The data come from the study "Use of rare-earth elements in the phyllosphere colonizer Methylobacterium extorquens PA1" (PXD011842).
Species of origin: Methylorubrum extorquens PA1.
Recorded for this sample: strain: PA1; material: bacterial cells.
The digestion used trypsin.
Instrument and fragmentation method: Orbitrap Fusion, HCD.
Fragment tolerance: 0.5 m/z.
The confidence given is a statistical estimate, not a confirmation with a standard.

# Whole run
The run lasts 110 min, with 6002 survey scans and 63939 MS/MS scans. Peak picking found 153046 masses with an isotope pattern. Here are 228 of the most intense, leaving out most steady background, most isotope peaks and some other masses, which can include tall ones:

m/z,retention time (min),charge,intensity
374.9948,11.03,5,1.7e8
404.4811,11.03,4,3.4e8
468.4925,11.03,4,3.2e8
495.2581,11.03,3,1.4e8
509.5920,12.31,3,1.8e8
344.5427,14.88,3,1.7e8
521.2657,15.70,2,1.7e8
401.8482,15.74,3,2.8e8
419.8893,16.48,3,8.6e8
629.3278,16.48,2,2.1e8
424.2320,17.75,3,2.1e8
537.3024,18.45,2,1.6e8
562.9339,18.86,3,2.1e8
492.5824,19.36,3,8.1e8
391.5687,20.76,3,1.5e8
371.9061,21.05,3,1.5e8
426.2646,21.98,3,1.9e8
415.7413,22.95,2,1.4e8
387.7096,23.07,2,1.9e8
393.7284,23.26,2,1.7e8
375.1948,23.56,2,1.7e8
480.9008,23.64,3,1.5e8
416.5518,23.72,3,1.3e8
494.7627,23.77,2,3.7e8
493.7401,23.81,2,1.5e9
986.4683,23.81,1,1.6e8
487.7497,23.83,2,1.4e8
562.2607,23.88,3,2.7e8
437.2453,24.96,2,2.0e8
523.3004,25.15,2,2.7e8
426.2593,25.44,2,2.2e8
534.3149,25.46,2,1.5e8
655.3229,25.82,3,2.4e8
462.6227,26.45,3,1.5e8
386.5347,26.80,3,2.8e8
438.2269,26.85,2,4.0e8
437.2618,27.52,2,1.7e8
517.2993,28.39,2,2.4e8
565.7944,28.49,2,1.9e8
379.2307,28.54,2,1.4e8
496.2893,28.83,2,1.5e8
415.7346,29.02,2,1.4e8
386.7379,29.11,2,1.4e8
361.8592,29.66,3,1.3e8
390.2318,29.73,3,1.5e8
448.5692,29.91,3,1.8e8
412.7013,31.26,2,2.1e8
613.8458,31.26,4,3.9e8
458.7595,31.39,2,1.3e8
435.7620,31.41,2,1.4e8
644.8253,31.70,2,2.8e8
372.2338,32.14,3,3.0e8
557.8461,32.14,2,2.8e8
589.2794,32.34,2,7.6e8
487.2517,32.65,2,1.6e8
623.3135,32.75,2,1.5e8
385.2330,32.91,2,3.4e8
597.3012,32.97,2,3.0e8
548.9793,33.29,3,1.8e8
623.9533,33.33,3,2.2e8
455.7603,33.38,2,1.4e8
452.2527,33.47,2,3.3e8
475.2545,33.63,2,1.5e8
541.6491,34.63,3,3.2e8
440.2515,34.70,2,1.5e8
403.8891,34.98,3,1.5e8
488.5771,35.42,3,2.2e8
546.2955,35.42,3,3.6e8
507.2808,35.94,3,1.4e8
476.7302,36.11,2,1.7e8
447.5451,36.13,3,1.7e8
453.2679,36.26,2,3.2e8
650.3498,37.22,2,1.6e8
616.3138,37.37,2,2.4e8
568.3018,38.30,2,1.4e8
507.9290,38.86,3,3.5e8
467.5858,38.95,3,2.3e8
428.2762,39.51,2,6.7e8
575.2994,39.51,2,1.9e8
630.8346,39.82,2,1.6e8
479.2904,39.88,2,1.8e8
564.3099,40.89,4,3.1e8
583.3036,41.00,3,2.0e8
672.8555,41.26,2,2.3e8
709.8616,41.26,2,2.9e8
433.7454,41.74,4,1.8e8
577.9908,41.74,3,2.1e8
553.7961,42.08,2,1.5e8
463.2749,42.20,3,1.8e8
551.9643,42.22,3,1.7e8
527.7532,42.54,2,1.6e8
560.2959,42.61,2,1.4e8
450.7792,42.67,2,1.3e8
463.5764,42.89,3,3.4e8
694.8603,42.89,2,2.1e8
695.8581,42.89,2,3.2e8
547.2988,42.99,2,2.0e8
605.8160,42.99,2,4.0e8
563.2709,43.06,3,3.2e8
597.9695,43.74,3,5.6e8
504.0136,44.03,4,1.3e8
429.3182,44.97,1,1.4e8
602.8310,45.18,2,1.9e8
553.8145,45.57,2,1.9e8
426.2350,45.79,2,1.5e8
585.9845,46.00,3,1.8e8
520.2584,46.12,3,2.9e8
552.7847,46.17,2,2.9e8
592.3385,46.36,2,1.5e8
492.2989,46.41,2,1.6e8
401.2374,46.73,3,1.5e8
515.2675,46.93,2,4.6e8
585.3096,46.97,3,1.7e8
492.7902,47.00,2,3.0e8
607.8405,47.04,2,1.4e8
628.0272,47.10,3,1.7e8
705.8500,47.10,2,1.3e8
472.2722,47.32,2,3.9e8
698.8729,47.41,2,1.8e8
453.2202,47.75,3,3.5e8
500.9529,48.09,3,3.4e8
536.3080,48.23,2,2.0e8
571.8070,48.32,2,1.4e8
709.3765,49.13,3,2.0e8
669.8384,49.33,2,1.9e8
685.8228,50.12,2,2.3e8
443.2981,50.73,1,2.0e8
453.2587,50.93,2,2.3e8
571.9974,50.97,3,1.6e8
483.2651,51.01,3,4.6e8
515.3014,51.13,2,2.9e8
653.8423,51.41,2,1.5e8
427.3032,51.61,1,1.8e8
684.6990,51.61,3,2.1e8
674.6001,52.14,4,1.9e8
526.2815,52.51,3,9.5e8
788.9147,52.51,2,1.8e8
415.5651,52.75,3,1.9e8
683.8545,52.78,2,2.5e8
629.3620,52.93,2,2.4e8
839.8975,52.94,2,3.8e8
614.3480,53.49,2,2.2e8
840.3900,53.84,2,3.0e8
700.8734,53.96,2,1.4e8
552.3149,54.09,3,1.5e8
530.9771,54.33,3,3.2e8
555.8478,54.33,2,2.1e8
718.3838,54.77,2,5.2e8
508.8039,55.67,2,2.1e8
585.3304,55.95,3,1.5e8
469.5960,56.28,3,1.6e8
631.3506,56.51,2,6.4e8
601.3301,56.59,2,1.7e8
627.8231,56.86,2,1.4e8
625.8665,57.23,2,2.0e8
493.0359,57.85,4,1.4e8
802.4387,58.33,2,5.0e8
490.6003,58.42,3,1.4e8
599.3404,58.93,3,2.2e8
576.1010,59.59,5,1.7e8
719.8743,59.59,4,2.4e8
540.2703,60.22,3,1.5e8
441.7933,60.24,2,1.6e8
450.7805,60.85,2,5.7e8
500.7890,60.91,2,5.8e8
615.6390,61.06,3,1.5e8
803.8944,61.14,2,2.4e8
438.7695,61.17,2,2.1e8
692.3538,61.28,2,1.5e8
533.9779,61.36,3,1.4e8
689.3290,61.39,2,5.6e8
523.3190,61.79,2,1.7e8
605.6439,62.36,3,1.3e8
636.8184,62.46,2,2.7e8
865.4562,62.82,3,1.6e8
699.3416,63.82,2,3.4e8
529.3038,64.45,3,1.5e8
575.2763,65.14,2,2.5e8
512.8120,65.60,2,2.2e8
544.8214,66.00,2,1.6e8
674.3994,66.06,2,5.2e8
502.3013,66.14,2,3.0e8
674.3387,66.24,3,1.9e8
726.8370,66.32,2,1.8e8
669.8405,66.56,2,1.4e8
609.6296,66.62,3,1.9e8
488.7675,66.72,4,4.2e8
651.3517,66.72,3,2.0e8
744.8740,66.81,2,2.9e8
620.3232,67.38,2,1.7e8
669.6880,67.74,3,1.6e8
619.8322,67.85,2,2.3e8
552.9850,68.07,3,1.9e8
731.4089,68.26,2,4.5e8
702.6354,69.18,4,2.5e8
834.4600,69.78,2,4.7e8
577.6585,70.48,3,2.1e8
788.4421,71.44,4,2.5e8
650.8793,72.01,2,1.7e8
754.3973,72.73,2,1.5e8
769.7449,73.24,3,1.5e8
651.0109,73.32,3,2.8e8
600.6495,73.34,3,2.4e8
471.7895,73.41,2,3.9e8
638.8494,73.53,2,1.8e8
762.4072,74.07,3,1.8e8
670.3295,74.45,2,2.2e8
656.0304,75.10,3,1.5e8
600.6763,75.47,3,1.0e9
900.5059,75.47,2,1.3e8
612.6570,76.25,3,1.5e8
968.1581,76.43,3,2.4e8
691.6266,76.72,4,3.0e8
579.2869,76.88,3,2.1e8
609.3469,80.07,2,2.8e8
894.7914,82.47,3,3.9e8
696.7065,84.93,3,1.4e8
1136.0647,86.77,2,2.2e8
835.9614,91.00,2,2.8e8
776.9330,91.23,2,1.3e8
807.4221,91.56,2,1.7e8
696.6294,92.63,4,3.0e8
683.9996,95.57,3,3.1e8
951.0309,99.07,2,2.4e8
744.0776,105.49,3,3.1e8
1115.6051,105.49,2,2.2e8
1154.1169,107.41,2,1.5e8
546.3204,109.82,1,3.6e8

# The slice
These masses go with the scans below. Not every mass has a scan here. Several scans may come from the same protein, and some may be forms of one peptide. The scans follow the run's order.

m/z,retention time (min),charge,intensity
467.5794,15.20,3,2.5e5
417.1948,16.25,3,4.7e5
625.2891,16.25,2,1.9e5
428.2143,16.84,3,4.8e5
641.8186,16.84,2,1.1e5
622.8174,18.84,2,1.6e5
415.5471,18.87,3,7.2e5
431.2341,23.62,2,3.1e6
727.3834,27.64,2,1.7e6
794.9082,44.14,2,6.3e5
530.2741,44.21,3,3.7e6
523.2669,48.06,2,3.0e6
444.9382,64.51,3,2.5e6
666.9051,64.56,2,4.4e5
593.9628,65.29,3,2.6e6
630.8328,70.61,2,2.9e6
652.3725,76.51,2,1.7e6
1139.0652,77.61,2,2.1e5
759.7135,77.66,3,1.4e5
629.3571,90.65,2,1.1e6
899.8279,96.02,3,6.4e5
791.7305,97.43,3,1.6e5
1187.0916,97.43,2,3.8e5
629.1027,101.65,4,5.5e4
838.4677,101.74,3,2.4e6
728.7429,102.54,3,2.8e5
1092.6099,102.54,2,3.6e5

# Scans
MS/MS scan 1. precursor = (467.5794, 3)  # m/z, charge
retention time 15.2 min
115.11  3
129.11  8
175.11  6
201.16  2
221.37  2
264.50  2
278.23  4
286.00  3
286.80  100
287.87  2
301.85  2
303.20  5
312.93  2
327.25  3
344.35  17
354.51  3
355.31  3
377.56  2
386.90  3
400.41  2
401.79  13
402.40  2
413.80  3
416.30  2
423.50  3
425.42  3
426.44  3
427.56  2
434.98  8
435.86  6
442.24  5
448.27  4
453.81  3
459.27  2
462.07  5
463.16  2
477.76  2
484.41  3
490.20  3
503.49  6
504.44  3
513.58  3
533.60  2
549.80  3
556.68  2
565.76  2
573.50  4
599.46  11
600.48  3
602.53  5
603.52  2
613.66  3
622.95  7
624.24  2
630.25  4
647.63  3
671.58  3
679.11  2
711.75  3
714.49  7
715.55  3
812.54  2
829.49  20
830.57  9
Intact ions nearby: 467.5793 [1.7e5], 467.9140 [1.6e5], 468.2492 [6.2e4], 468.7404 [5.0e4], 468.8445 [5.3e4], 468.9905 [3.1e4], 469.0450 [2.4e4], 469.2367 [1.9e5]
Potential peptides:
1) RVVEDDDLRQR (prob. 99%)
From: Glycosyl transferase group 1 (Mchl_2912, B7KQI7, Methylorubrum extorquens)
Matched peaks: 303.20 y2+ | 286.80 y4++ | 344.35 y5++ | 401.79 y6++ | 573.50 y9++ | 622.95 y10++ | 484.41 b4+ | 599.46 b5+ | 714.49 b6+ | 829.49 b7+ | 600.48 b5+ M+1 | 715.55 b6+ M+1 | 830.57 b7+ M+1

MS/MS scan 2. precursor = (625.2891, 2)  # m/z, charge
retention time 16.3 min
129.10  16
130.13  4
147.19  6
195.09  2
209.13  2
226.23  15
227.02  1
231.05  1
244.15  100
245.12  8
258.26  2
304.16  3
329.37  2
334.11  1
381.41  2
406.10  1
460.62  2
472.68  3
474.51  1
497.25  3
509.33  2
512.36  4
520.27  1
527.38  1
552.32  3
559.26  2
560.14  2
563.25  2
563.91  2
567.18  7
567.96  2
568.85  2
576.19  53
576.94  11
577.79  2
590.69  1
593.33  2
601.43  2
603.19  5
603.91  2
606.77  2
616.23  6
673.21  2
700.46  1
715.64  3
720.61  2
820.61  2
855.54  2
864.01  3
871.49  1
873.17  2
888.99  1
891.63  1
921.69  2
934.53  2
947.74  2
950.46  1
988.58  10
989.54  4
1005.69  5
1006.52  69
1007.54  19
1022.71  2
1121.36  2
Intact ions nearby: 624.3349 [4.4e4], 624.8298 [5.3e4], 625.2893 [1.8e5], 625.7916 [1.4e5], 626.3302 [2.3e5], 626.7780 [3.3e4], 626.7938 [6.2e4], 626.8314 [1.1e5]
Potential peptides:
1) EFEEREADPK (prob. 99%)
From: Amino acid decarboxylase (BK022_18620, A0A1S1P1F1, Methylorubrum extorquens)
Matched peaks: 147.19 y1+ | 244.15 y2+ | 715.64 y6+ | 820.61 b6+ | 1006.52 b8+ | 129.10 y1-H2O+ | 226.23 y2-H2O+ | 988.58 b8-H2O+ | 1007.54 b8+ M+1

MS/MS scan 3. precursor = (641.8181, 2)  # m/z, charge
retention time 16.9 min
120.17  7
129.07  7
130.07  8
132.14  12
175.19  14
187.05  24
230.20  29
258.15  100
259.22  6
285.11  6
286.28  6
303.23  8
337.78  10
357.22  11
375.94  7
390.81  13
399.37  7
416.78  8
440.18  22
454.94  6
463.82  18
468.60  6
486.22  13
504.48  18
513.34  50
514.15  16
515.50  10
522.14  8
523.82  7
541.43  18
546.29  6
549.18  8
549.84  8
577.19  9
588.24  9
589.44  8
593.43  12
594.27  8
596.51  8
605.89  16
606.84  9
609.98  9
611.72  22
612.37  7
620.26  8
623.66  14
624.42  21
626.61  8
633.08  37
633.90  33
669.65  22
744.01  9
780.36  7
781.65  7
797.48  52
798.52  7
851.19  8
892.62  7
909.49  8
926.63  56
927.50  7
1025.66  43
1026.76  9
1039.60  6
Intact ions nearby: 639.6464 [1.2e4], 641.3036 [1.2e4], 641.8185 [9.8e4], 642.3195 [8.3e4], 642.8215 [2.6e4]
Potential peptides:
1) AWVEQQTHQR (prob. 99%)
From: NrtR DNA-binding winged helix domain-containing protein (TK0001_0845, A0A2N9AJB2, Methylorubrum extorquens)
Matched peaks: 175.19 y1+ | 303.23 y2+ | 440.18 y3+ | 541.43 y4+ | 669.65 y5+ | 797.48 y6+ | 399.37 y6++ | 926.63 y7+ | 463.82 y7++ | 1025.66 y8+ | 513.34 y8++ | 258.15 b2+ | 357.22 b3+ | 486.22 b4+ | 285.11 y2-H2O+ | 780.36 y6-NH3+ | 909.49 y7-NH3+ | 454.94 y7-H2O++ | 230.20 a2+ | 633.08 precursor-H2O++ | 798.52 y6+ M+1 | 927.50 y7+ M+1 | 1026.76 y8+ M+1

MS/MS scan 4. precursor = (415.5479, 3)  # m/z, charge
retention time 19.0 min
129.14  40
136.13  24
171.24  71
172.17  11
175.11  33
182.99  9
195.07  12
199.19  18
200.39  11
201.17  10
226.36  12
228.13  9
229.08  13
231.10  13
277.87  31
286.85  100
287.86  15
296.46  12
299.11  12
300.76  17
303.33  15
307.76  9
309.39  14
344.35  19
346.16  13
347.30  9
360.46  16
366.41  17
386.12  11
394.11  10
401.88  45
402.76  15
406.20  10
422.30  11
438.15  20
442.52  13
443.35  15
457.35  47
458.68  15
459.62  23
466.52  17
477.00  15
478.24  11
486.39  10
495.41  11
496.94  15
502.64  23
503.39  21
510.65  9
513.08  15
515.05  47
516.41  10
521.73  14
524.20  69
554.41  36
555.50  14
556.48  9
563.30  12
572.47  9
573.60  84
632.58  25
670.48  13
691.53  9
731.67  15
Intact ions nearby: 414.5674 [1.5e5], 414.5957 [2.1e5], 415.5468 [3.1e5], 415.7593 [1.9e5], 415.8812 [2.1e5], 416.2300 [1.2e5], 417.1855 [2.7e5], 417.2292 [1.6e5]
Against scan 1, this peptide measures about 156.09 Da lighter. The peaks in common include that scan's y2+, y4++, y5++, y6++ and y9++. Moved by the same mass: that scan's b5+ to 443.35 (b4+ here).
Potential peptides:
1) VVEDDDLRQR (prob. 90%)
From: Glycosyl transferase group 1 (Mchl_2912, B7KQI7, Methylorubrum extorquens)
Matched peaks: 175.11 y1+ | 303.33 y2+ | 572.47 y4+ | 286.85 y4++ | 344.35 y5++ | 401.88 y6++ | 524.20 y8++ | 573.60 y9++ | 199.19 b2+ | 443.35 b4+ | 554.41 y4-H2O+ | 171.24 a2+ | 555.50 y4-H2O+ M+1

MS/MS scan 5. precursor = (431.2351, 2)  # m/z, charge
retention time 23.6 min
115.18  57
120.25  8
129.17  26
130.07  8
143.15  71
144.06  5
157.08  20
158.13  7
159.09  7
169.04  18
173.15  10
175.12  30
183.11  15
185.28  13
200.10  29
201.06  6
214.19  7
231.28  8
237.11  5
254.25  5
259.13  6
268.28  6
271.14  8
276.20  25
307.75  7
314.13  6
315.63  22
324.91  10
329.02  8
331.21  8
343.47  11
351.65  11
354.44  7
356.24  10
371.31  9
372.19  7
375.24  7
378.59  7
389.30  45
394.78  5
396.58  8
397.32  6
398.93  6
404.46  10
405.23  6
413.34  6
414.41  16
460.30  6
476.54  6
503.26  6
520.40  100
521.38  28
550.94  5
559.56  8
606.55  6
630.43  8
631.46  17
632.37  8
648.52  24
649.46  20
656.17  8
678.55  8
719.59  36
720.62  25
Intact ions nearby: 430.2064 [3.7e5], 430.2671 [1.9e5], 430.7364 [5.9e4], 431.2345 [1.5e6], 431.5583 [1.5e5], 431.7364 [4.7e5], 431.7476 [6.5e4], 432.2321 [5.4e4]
Potential peptides:
1) AAAQMLTR (prob. 99%)
From: Amino acid decarboxylase (BK022_18620, A0A1S1P1F1, Methylorubrum extorquens)
Matched peaks: 175.12 y1+ | 276.20 y2+ | 389.30 y3+ | 520.40 y4+ | 648.52 y5+ | 324.91 y5++ | 719.59 y6+ | 143.15 b2+ | 214.19 b3+ | 157.08 y1-H2O+ | 259.13 y2-NH3+ | 371.31 y3-H2O+ | 503.26 y4-NH3+ | 630.43 y5-H2O+ | 631.46 y5-NH3+ | 115.18 a2+ | 521.38 y4+ M+1 | 632.37 y5-NH3+ M+1

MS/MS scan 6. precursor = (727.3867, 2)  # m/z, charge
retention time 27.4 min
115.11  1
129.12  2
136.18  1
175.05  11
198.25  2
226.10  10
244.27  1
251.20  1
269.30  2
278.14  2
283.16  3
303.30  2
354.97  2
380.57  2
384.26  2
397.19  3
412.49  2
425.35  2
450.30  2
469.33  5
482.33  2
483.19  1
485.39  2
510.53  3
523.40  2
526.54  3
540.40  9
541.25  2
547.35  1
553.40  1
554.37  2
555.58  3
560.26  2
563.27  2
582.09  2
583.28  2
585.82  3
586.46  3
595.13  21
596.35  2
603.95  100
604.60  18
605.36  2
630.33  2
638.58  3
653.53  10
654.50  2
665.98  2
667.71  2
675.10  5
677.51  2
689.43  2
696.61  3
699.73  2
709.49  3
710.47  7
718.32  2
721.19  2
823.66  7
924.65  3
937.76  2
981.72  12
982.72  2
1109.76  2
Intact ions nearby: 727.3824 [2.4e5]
Potential peptides: unassigned

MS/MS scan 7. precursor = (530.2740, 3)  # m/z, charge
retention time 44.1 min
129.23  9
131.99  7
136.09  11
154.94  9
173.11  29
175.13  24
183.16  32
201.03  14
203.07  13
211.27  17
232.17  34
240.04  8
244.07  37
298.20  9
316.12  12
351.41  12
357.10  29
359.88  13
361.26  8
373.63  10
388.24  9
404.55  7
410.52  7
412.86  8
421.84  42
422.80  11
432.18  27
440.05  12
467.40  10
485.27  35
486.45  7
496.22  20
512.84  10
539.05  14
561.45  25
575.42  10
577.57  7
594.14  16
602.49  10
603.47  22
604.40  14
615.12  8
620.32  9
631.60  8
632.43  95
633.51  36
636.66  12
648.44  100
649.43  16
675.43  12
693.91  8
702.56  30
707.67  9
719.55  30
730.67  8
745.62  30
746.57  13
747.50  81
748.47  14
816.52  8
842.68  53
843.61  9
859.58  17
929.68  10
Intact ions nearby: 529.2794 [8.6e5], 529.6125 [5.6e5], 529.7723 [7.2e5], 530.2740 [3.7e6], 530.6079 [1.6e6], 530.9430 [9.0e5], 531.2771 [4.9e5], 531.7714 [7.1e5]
Potential peptides:
1) NRVDYVPIAEAEGR (prob. 99%)
From: Amino acid decarboxylase (BK022_18620, A0A1S1P1F1, Methylorubrum extorquens)
Matched peaks: 175.13 y1+ | 232.17 y2+ | 361.26 y3+ | 432.18 y4+ | 561.45 y5+ | 632.43 y6+ | 745.62 y7+ | 373.63 y7++ | 842.68 y8+ | 421.84 y8++ | 485.27 b4+ | 648.44 b5+ | 747.50 b6+ | 615.12 b11++ | 412.86 y8-H2O++ | 467.40 b4-H2O+ | 631.60 b5-NH3+ | 136.09 Y immonium | 486.45 b4+ M+1 | 633.51 y6+ M+1 | 649.43 b5+ M+1 | 746.57 y7+ M+1 | 748.47 b6+ M+1 | 843.61 y8+ M+1

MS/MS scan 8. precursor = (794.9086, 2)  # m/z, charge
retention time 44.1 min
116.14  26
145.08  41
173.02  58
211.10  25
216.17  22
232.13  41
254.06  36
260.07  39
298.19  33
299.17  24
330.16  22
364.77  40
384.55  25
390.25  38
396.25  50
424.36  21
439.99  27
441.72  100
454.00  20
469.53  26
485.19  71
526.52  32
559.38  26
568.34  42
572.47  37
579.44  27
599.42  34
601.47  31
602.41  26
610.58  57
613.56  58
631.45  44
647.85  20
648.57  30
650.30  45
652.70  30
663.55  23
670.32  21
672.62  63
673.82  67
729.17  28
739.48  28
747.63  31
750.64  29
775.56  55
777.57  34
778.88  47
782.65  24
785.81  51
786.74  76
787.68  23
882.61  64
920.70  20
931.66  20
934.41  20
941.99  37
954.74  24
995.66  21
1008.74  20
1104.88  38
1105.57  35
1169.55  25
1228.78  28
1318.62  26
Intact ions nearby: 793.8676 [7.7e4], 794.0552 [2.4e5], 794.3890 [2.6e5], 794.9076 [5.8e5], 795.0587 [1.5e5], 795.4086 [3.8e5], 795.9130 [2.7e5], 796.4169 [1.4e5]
Same neutral mass as scan 7, in a different charge state and at about the same time. Recurring here: scan 7's b4+, b5+, b6+ and y2+.
Potential peptides:
1) NRVDYVPIAEAEGR (prob. 99%)
From: Amino acid decarboxylase (BK022_18620, A0A1S1P1F1, Methylorubrum extorquens)
Matched peaks: 232.13 y2+ | 1104.88 y10+ | 610.58 y11++ | 1318.62 y12+ | 485.19 b4+ | 648.57 b5+ | 747.63 b6+ | 579.44 b10++ | 1228.78 b11+ | 631.45 b5-NH3+ | 785.81 precursor-H2O++

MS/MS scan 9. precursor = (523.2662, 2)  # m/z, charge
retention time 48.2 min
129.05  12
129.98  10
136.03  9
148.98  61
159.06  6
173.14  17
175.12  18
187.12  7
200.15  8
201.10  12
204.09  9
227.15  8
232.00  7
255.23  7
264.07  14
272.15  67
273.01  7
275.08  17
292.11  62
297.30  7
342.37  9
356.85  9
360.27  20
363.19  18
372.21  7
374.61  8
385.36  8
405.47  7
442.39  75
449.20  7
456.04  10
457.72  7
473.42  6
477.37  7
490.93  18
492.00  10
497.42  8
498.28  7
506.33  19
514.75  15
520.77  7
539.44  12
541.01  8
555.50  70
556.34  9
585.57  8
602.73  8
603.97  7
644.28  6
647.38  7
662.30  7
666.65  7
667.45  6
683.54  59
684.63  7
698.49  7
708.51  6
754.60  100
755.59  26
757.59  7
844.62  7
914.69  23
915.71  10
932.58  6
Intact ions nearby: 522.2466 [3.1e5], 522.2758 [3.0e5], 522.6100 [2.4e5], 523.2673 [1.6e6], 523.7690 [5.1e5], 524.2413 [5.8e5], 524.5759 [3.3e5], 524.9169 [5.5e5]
Potential peptides:
1) MC(cam)AQLGLPR (prob. 99%)
From: Purine nucleoside phosphorylase (BK022_26930, A0A1S1NL50, Methylorubrum extorquens)
Matched peaks: 175.12 y1+ | 272.15 y2+ | 385.36 y3+ | 442.39 y4+ | 555.50 y5+ | 683.54 y6+ | 342.37 y6++ | 754.60 y7+ | 914.69 y8+ | 292.11 b2+ | 363.19 b3+ | 255.23 y2-NH3+ | 644.28 b6-NH3+ | 264.07 a2+ | 556.34 y5+ M+1 | 684.63 y6+ M+1 | 755.59 y7+ M+1 | 915.71 y8+ M+1

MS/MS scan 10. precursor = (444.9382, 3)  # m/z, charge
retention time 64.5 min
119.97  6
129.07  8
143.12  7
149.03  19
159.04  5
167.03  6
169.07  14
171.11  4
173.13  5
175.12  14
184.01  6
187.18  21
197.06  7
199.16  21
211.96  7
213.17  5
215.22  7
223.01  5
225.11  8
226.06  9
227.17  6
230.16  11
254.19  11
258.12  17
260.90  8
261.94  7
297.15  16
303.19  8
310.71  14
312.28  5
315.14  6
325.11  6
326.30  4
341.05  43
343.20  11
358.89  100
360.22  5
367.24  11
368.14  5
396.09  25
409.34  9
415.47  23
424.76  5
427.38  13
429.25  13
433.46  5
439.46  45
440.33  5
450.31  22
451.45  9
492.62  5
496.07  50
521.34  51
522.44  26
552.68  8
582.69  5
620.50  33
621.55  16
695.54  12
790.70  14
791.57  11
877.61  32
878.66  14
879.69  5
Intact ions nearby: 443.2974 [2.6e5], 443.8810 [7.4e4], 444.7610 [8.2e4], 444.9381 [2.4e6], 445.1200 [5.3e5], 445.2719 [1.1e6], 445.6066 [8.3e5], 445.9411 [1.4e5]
Potential peptides:
1) AGTLISGLVAFKR (prob. 99%)
From: Amino acid decarboxylase (BK022_18620, A0A1S1P1F1, Methylorubrum extorquens)
Matched peaks: 175.12 y1+ | 303.19 y2+ | 450.31 y3+ | 521.34 y4+ | 620.50 y5+ | 310.71 y5++ | 367.24 y6++ | 396.09 y7++ | 877.61 y8+ | 439.46 y8++ | 496.07 y9++ | 552.68 y10++ | 129.07 b2+ | 230.16 b3+ | 343.20 b4+ | 451.45 y3+ M+1 | 621.55 y5+ M+1 | 878.66 y8+ M+1

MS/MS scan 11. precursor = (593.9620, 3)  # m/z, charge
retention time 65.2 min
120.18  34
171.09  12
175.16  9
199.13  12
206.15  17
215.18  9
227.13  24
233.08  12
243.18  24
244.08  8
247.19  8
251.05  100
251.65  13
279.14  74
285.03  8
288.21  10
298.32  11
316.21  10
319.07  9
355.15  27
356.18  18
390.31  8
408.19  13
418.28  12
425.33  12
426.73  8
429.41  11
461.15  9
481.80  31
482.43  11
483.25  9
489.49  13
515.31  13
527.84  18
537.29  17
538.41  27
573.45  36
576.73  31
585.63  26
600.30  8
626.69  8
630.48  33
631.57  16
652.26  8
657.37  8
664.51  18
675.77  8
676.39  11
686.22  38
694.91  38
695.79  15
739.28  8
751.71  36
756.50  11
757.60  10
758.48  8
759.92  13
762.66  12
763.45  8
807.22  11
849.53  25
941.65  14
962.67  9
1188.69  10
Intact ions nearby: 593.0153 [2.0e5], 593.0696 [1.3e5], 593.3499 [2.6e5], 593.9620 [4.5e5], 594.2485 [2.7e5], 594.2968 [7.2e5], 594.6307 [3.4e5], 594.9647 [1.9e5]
Potential peptides:
1) MFIEAPELSSHSYIR (prob. 99%)
From: Purine nucleoside phosphorylase (BK022_26930, A0A1S1NL50, Methylorubrum extorquens)
Matched peaks: 175.16 y1+ | 288.21 y2+ | 538.41 y4+ | 762.66 y6+ | 849.53 y7+ | 425.33 y7++ | 962.67 y8+ | 481.80 y8++ | 1188.69 y10+ | 630.48 y11++ | 694.91 y12++ | 751.71 y13++ | 279.14 b2+ | 657.37 y5-H2O+ | 251.05 a2+ | 120.18 F immonium

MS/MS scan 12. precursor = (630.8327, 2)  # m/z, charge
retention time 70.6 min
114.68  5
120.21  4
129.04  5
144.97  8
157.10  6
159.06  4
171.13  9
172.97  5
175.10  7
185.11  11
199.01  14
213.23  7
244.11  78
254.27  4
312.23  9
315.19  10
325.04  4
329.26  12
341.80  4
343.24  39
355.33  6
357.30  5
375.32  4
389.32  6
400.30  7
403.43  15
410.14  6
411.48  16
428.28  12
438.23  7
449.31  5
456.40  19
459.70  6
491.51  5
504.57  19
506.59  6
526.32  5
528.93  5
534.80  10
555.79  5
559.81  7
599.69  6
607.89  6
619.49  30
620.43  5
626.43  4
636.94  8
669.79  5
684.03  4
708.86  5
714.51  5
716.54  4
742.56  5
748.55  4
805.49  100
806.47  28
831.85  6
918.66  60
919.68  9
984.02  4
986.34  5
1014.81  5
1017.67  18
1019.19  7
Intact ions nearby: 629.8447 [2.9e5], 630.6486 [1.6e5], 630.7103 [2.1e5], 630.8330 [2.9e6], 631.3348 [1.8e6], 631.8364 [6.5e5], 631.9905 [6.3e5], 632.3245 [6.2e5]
Potential peptides:
1) SGVVLWDDTIR (prob. 99%)
From: Amino acid decarboxylase (BK022_18620, A0A1S1P1F1, Methylorubrum extorquens)
Matched peaks: 175.10 y1+ | 389.32 y3+ | 504.57 y4+ | 619.49 y5+ | 805.49 y6+ | 403.43 y6++ | 918.66 y7+ | 1017.67 y8+ | 144.97 b2+ | 244.11 b3+ | 343.24 b4+ | 456.40 b5+ | 438.23 b5-H2O+ | 315.19 a4+ | 159.06 W immonium | 620.43 y5+ M+1 | 806.47 y6+ M+1 | 919.68 y7+ M+1

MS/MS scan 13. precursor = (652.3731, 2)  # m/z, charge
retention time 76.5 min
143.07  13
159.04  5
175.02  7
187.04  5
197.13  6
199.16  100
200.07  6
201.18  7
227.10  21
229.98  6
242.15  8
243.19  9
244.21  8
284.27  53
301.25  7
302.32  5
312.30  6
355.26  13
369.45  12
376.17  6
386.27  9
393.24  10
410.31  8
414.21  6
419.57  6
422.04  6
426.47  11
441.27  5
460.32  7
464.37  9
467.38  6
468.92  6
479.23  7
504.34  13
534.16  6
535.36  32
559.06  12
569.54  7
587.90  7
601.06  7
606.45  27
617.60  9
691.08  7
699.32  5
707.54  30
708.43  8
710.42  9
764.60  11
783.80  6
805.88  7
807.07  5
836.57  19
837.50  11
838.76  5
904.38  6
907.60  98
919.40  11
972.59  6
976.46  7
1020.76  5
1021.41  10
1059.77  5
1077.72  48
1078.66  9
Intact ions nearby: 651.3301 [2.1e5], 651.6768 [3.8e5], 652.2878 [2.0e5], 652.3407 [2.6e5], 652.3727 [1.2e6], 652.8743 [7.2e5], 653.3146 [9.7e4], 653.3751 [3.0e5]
Potential peptides:
1) IIGLAETAAAFAR (prob. 99%)
From: Ribosomal RNA large subunit methyltransferase E (rlmE, A0AAX3WAU1, Methylorubrum extorquens)
Matched peaks: 393.24 y3+ | 464.37 y4+ | 535.36 y5+ | 606.45 y6+ | 707.54 y7+ | 836.57 y8+ | 907.60 y9+ | 1020.76 y10+ | 1077.72 y11+ | 284.27 b3+ | 199.16 a2+ | 369.45 a4+ | 569.54 a6+ | 708.43 y7+ M+1 | 837.50 y8+ M+1 | 1078.66 y11+ M+1

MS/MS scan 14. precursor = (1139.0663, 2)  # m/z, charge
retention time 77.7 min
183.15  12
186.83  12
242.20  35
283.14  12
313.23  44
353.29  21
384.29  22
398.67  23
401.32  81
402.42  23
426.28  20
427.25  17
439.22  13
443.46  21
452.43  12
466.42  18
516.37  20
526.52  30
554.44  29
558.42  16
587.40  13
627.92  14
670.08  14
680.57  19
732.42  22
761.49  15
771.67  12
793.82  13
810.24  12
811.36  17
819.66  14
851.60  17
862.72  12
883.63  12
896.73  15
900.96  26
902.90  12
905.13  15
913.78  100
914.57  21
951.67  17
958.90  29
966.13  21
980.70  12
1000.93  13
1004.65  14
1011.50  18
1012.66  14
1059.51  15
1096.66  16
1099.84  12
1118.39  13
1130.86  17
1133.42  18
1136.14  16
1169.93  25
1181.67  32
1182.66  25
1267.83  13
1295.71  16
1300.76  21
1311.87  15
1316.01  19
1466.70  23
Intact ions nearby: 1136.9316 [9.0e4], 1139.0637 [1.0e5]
Potential peptides:
1) LAQAGIGEATALGLC(cam)TYADPER (prob. 90%)
From: Purine nucleoside phosphorylase (BK022_26930, A0A1S1NL50, Methylorubrum extorquens)
Matched peaks: 401.32 y3+ | 516.37 y4+ | 587.40 y5+ | 851.60 y7+ | 1011.50 y8+ | 1181.67 y10+ | 1466.70 y13+ | 862.72 y16++ | 313.23 b3+ | 384.29 b4+ | 554.44 b6+ | 1096.66 b12+ | 732.42 y6-H2O+ | 526.52 a6+ | 402.42 y3+ M+1 | 1012.66 y8+ M+1 | 1182.66 y10+ M+1

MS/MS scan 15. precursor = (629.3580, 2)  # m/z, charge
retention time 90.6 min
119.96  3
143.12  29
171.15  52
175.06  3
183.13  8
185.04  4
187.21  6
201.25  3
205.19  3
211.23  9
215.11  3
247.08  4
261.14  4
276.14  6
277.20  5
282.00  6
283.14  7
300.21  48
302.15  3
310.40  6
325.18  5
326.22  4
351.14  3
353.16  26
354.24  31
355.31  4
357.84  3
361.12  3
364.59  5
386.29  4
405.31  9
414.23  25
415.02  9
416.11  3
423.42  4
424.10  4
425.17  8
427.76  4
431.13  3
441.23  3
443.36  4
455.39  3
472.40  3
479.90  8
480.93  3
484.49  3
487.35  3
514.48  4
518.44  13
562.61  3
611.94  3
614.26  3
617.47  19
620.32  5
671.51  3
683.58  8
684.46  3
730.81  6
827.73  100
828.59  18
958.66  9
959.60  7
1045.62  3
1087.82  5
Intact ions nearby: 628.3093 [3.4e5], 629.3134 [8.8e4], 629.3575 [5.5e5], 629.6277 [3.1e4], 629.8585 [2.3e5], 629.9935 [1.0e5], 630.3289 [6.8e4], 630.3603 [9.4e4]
Potential peptides:
1) GLEMPIVIMVR (prob. 99%)
From: Amino acid decarboxylase (BK022_18620, A0A1S1P1F1, Methylorubrum extorquens)
Matched peaks: 175.06 y1+ | 405.31 y3+ | 518.44 y4+ | 617.47 y5+ | 827.73 y7+ | 958.66 y8+ | 479.90 y8++ | 1087.82 y9+ | 171.15 b2+ | 300.21 b3+ | 143.12 a2+ | 414.23 b4-NH3+ or y7++ | 828.59 y7+ M+1 | 959.60 y8+ M+1

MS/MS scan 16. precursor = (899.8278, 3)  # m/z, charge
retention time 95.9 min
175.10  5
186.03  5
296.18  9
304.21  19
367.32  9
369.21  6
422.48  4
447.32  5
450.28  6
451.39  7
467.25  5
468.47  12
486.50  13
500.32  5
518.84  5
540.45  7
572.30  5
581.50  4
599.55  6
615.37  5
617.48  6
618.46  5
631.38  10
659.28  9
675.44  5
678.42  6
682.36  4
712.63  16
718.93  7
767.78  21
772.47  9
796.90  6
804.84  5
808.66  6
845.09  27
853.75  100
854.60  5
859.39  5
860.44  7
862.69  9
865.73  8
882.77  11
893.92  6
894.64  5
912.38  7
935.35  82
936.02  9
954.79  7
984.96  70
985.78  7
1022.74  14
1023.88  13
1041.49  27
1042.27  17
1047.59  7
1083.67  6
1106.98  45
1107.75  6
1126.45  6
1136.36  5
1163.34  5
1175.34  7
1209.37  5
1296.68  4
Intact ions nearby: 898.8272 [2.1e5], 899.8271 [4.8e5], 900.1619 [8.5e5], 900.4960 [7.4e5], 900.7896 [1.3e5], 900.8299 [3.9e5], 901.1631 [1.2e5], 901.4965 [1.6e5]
Potential peptides:
1) VATTLMLVYPPGIGTVLPGERLDER (prob. 90%)
From: Amino acid decarboxylase (BK022_18620, A0A1S1P1F1, Methylorubrum extorquens)
Matched peaks: 175.10 y1+ | 304.21 y2+ | 804.84 y15++ | 853.75 y16++ | 935.35 y17++ | 984.96 y18++ | 1041.49 y19++ | 1106.98 y20++ | 1163.34 y21++ | 617.48 b6+ | 1083.67 b21++ | 468.47 b5-H2O+ | 486.50 y8++ or b5+

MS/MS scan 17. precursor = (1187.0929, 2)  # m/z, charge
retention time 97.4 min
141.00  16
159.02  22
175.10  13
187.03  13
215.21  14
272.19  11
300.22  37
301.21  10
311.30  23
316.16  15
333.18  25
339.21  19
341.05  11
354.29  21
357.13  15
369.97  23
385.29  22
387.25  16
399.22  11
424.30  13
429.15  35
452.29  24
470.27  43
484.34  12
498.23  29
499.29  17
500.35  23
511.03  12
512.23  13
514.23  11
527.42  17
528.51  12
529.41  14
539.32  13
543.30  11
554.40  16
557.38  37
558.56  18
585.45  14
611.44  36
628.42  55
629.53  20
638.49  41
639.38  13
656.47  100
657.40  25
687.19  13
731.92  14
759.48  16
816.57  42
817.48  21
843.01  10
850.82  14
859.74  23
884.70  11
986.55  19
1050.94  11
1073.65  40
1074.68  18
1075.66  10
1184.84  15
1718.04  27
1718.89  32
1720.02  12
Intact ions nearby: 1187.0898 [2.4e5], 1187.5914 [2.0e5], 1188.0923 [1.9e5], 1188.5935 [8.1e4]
Potential peptides:
1) LWEAGVPFDATISGIGPDVDSAR (prob. 99%)
From: Glycosyl transferase group 1 (Mchl_2912, B7KQI7, Methylorubrum extorquens)
Matched peaks: 175.10 y1+ | 333.18 y3+ | 759.48 y7+ | 816.57 y8+ | 986.55 y10+ | 1073.65 y11+ | 1718.04 y17+ | 859.74 y17++ | 300.22 b2+ | 429.15 b3+ | 500.35 b4+ | 557.38 b5+ | 656.47 b6+ | 316.16 y3-NH3+ | 539.32 b5-H2O+ | 638.49 b6-H2O+ | 272.19 a2+ | 628.42 a6+ | 529.41 a5+ or y5-H2O+ | 558.56 b5+ M+1 | 639.38 b6-H2O+ M+1 | 657.40 b6+ M+1 | 817.48 y8+ M+1 | 1074.68 y11+ M+1 | 1718.89 y17+ M+1

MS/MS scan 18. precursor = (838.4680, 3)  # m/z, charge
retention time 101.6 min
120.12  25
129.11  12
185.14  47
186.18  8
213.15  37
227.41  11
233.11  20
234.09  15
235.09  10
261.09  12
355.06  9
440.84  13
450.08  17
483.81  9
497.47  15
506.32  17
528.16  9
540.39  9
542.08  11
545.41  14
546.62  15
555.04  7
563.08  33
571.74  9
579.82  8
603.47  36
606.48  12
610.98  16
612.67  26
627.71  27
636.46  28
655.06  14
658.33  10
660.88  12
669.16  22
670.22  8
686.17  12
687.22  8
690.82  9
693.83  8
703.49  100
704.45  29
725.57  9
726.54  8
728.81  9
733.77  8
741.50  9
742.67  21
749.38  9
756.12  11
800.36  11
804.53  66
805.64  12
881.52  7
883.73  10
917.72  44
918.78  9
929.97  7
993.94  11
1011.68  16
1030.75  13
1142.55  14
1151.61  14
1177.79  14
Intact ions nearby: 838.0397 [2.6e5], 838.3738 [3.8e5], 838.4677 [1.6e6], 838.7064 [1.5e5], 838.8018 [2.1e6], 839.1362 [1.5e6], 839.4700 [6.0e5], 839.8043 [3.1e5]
Potential peptides:
1) IVPEKNDLNSLLFLLTPGVESSK (prob. 90%)
From: Amino acid decarboxylase (BK022_18620, A0A1S1P1F1, Methylorubrum extorquens)
Matched peaks: 606.48 y6+ | 703.49 y7+ | 804.53 y8+ | 917.72 y9+ | 1030.75 y10+ | 1177.79 y11+ | 1151.61 y21++ | 213.15 b2+ | 612.67 b11++ | 669.16 b12++ | 742.67 b13++ | 129.11 y1-H2O+ | 603.47 b11-H2O++ | 733.77 b13-H2O++ | 185.14 a2+ | 881.52 a8+ | 120.12 F immonium | 704.45 y7+ M+1 | 805.64 y8+ M+1 | 918.78 y9+ M+1

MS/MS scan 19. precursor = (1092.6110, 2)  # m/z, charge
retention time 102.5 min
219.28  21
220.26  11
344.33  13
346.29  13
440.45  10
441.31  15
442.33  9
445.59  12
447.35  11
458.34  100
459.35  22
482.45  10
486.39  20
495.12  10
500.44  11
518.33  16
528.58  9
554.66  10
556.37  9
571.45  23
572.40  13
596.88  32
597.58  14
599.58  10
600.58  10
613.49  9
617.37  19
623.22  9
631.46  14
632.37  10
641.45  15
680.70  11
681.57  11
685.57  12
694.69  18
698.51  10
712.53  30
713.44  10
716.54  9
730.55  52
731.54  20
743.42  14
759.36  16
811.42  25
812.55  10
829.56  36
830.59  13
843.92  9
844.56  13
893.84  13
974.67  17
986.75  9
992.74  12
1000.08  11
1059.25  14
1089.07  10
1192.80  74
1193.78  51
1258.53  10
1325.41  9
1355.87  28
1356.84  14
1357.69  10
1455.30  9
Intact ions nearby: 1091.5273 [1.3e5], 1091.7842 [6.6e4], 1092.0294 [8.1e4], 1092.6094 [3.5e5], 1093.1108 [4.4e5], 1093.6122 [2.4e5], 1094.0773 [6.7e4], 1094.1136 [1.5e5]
Potential peptides:
1) VATTLMLVYPPGIGTVLPGER (prob. 90%)
From: Amino acid decarboxylase (BK022_18620, A0A1S1P1F1, Methylorubrum extorquens)
Matched peaks: 458.34 y4+ | 571.45 y5+ | 1192.80 y12+ | 596.88 y12++ | 1355.87 y13+ | 486.39 b5+ | 617.37 b6+ | 730.55 b7+ | 829.56 b8+ | 992.74 b9+ | 441.31 y4-NH3+ | 712.53 b7-H2O+ | 974.67 b9-H2O+ | 811.42 y8-NH3+ or b8-H2O+ | 459.35 y4+ M+1 | 713.44 b7-H2O+ M+1 | 731.54 b7+ M+1 | 830.59 b8+ M+1 | 1193.78 y12+ M+1

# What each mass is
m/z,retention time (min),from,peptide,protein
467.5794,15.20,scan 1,RVVEDDDLRQR,Glycosyl transferase group 1 (B7KQI7)
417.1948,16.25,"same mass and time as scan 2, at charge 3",EFEEREADPK,Amino acid decarboxylase (A0A1S1P1F1)
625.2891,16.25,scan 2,EFEEREADPK,Amino acid decarboxylase (A0A1S1P1F1)
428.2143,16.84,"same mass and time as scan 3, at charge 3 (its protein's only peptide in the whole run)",AWVEQQTHQR,NrtR DNA-binding winged helix domain-containing protein (A0A2N9AJB2) (rests on one peptide)
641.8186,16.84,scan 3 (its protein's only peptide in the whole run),AWVEQQTHQR,NrtR DNA-binding winged helix domain-containing protein (A0A2N9AJB2) (rests on one peptide)
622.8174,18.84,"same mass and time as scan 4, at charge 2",VVEDDDLRQR,Glycosyl transferase group 1 (B7KQI7)
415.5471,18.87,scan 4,VVEDDDLRQR,Glycosyl transferase group 1 (B7KQI7)
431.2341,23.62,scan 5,AAAQMLTR,Amino acid decarboxylase (A0A1S1P1F1)
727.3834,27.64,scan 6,no label,-
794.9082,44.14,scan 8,NRVDYVPIAEAEGR,Amino acid decarboxylase (A0A1S1P1F1)
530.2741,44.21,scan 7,NRVDYVPIAEAEGR,Amino acid decarboxylase (A0A1S1P1F1)
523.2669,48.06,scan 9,MC(cam)AQLGLPR,Purine nucleoside phosphorylase (A0A1S1NL50)
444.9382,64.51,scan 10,AGTLISGLVAFKR,Amino acid decarboxylase (A0A1S1P1F1)
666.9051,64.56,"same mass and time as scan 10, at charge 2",AGTLISGLVAFKR,Amino acid decarboxylase (A0A1S1P1F1)
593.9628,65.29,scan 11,MFIEAPELSSHSYIR,Purine nucleoside phosphorylase (A0A1S1NL50)
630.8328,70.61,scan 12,SGVVLWDDTIR,Amino acid decarboxylase (A0A1S1P1F1)
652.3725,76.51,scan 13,IIGLAETAAAFAR,rlmE
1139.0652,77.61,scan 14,LAQAGIGEATALGLC(cam)TYADPER,Purine nucleoside phosphorylase (A0A1S1NL50)
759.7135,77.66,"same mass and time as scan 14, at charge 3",LAQAGIGEATALGLC(cam)TYADPER,Purine nucleoside phosphorylase (A0A1S1NL50)
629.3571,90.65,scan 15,GLEMPIVIMVR,Amino acid decarboxylase (A0A1S1P1F1)
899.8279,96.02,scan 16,VATTLMLVYPPGIGTVLPGERLDER,Amino acid decarboxylase (A0A1S1P1F1)
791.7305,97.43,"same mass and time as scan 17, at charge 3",LWEAGVPFDATISGIGPDVDSAR,Glycosyl transferase group 1 (B7KQI7)
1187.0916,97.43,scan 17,LWEAGVPFDATISGIGPDVDSAR,Glycosyl transferase group 1 (B7KQI7)
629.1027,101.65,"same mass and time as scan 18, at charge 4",IVPEKNDLNSLLFLLTPGVESSK,Amino acid decarboxylase (A0A1S1P1F1)
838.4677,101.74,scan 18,IVPEKNDLNSLLFLLTPGVESSK,Amino acid decarboxylase (A0A1S1P1F1)
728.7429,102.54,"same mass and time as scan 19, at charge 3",VATTLMLVYPPGIGTVLPGER,Amino acid decarboxylase (A0A1S1P1F1)
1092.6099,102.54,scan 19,VATTLMLVYPPGIGTVLPGER,Amino acid decarboxylase (A0A1S1P1F1)

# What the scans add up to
- Scans 1, 4 and 17: 3 peptides of Glycosyl transferase group 1 (Mchl_2912, B7KQI7, Methylorubrum extorquens). These scans cover residues 231-253 and 345-355 of its 412 residues.
- Scans 2, 5, 7, 8, 10, 12, 15, 16, 18 and 19: 9 peptides of Amino acid decarboxylase (BK022_18620, A0A1S1P1F1, Methylorubrum extorquens). These scans cover residues 86-96, 454-464, 479-488, 585-620 and 686-732 of its 781 residues.
- Scans 9, 11 and 14: 3 peptides of Purine nucleoside phosphorylase (BK022_26930, A0A1S1NL50, Methylorubrum extorquens). These scans cover residues 1-15, 53-61 and 208-229 of its 255 residues.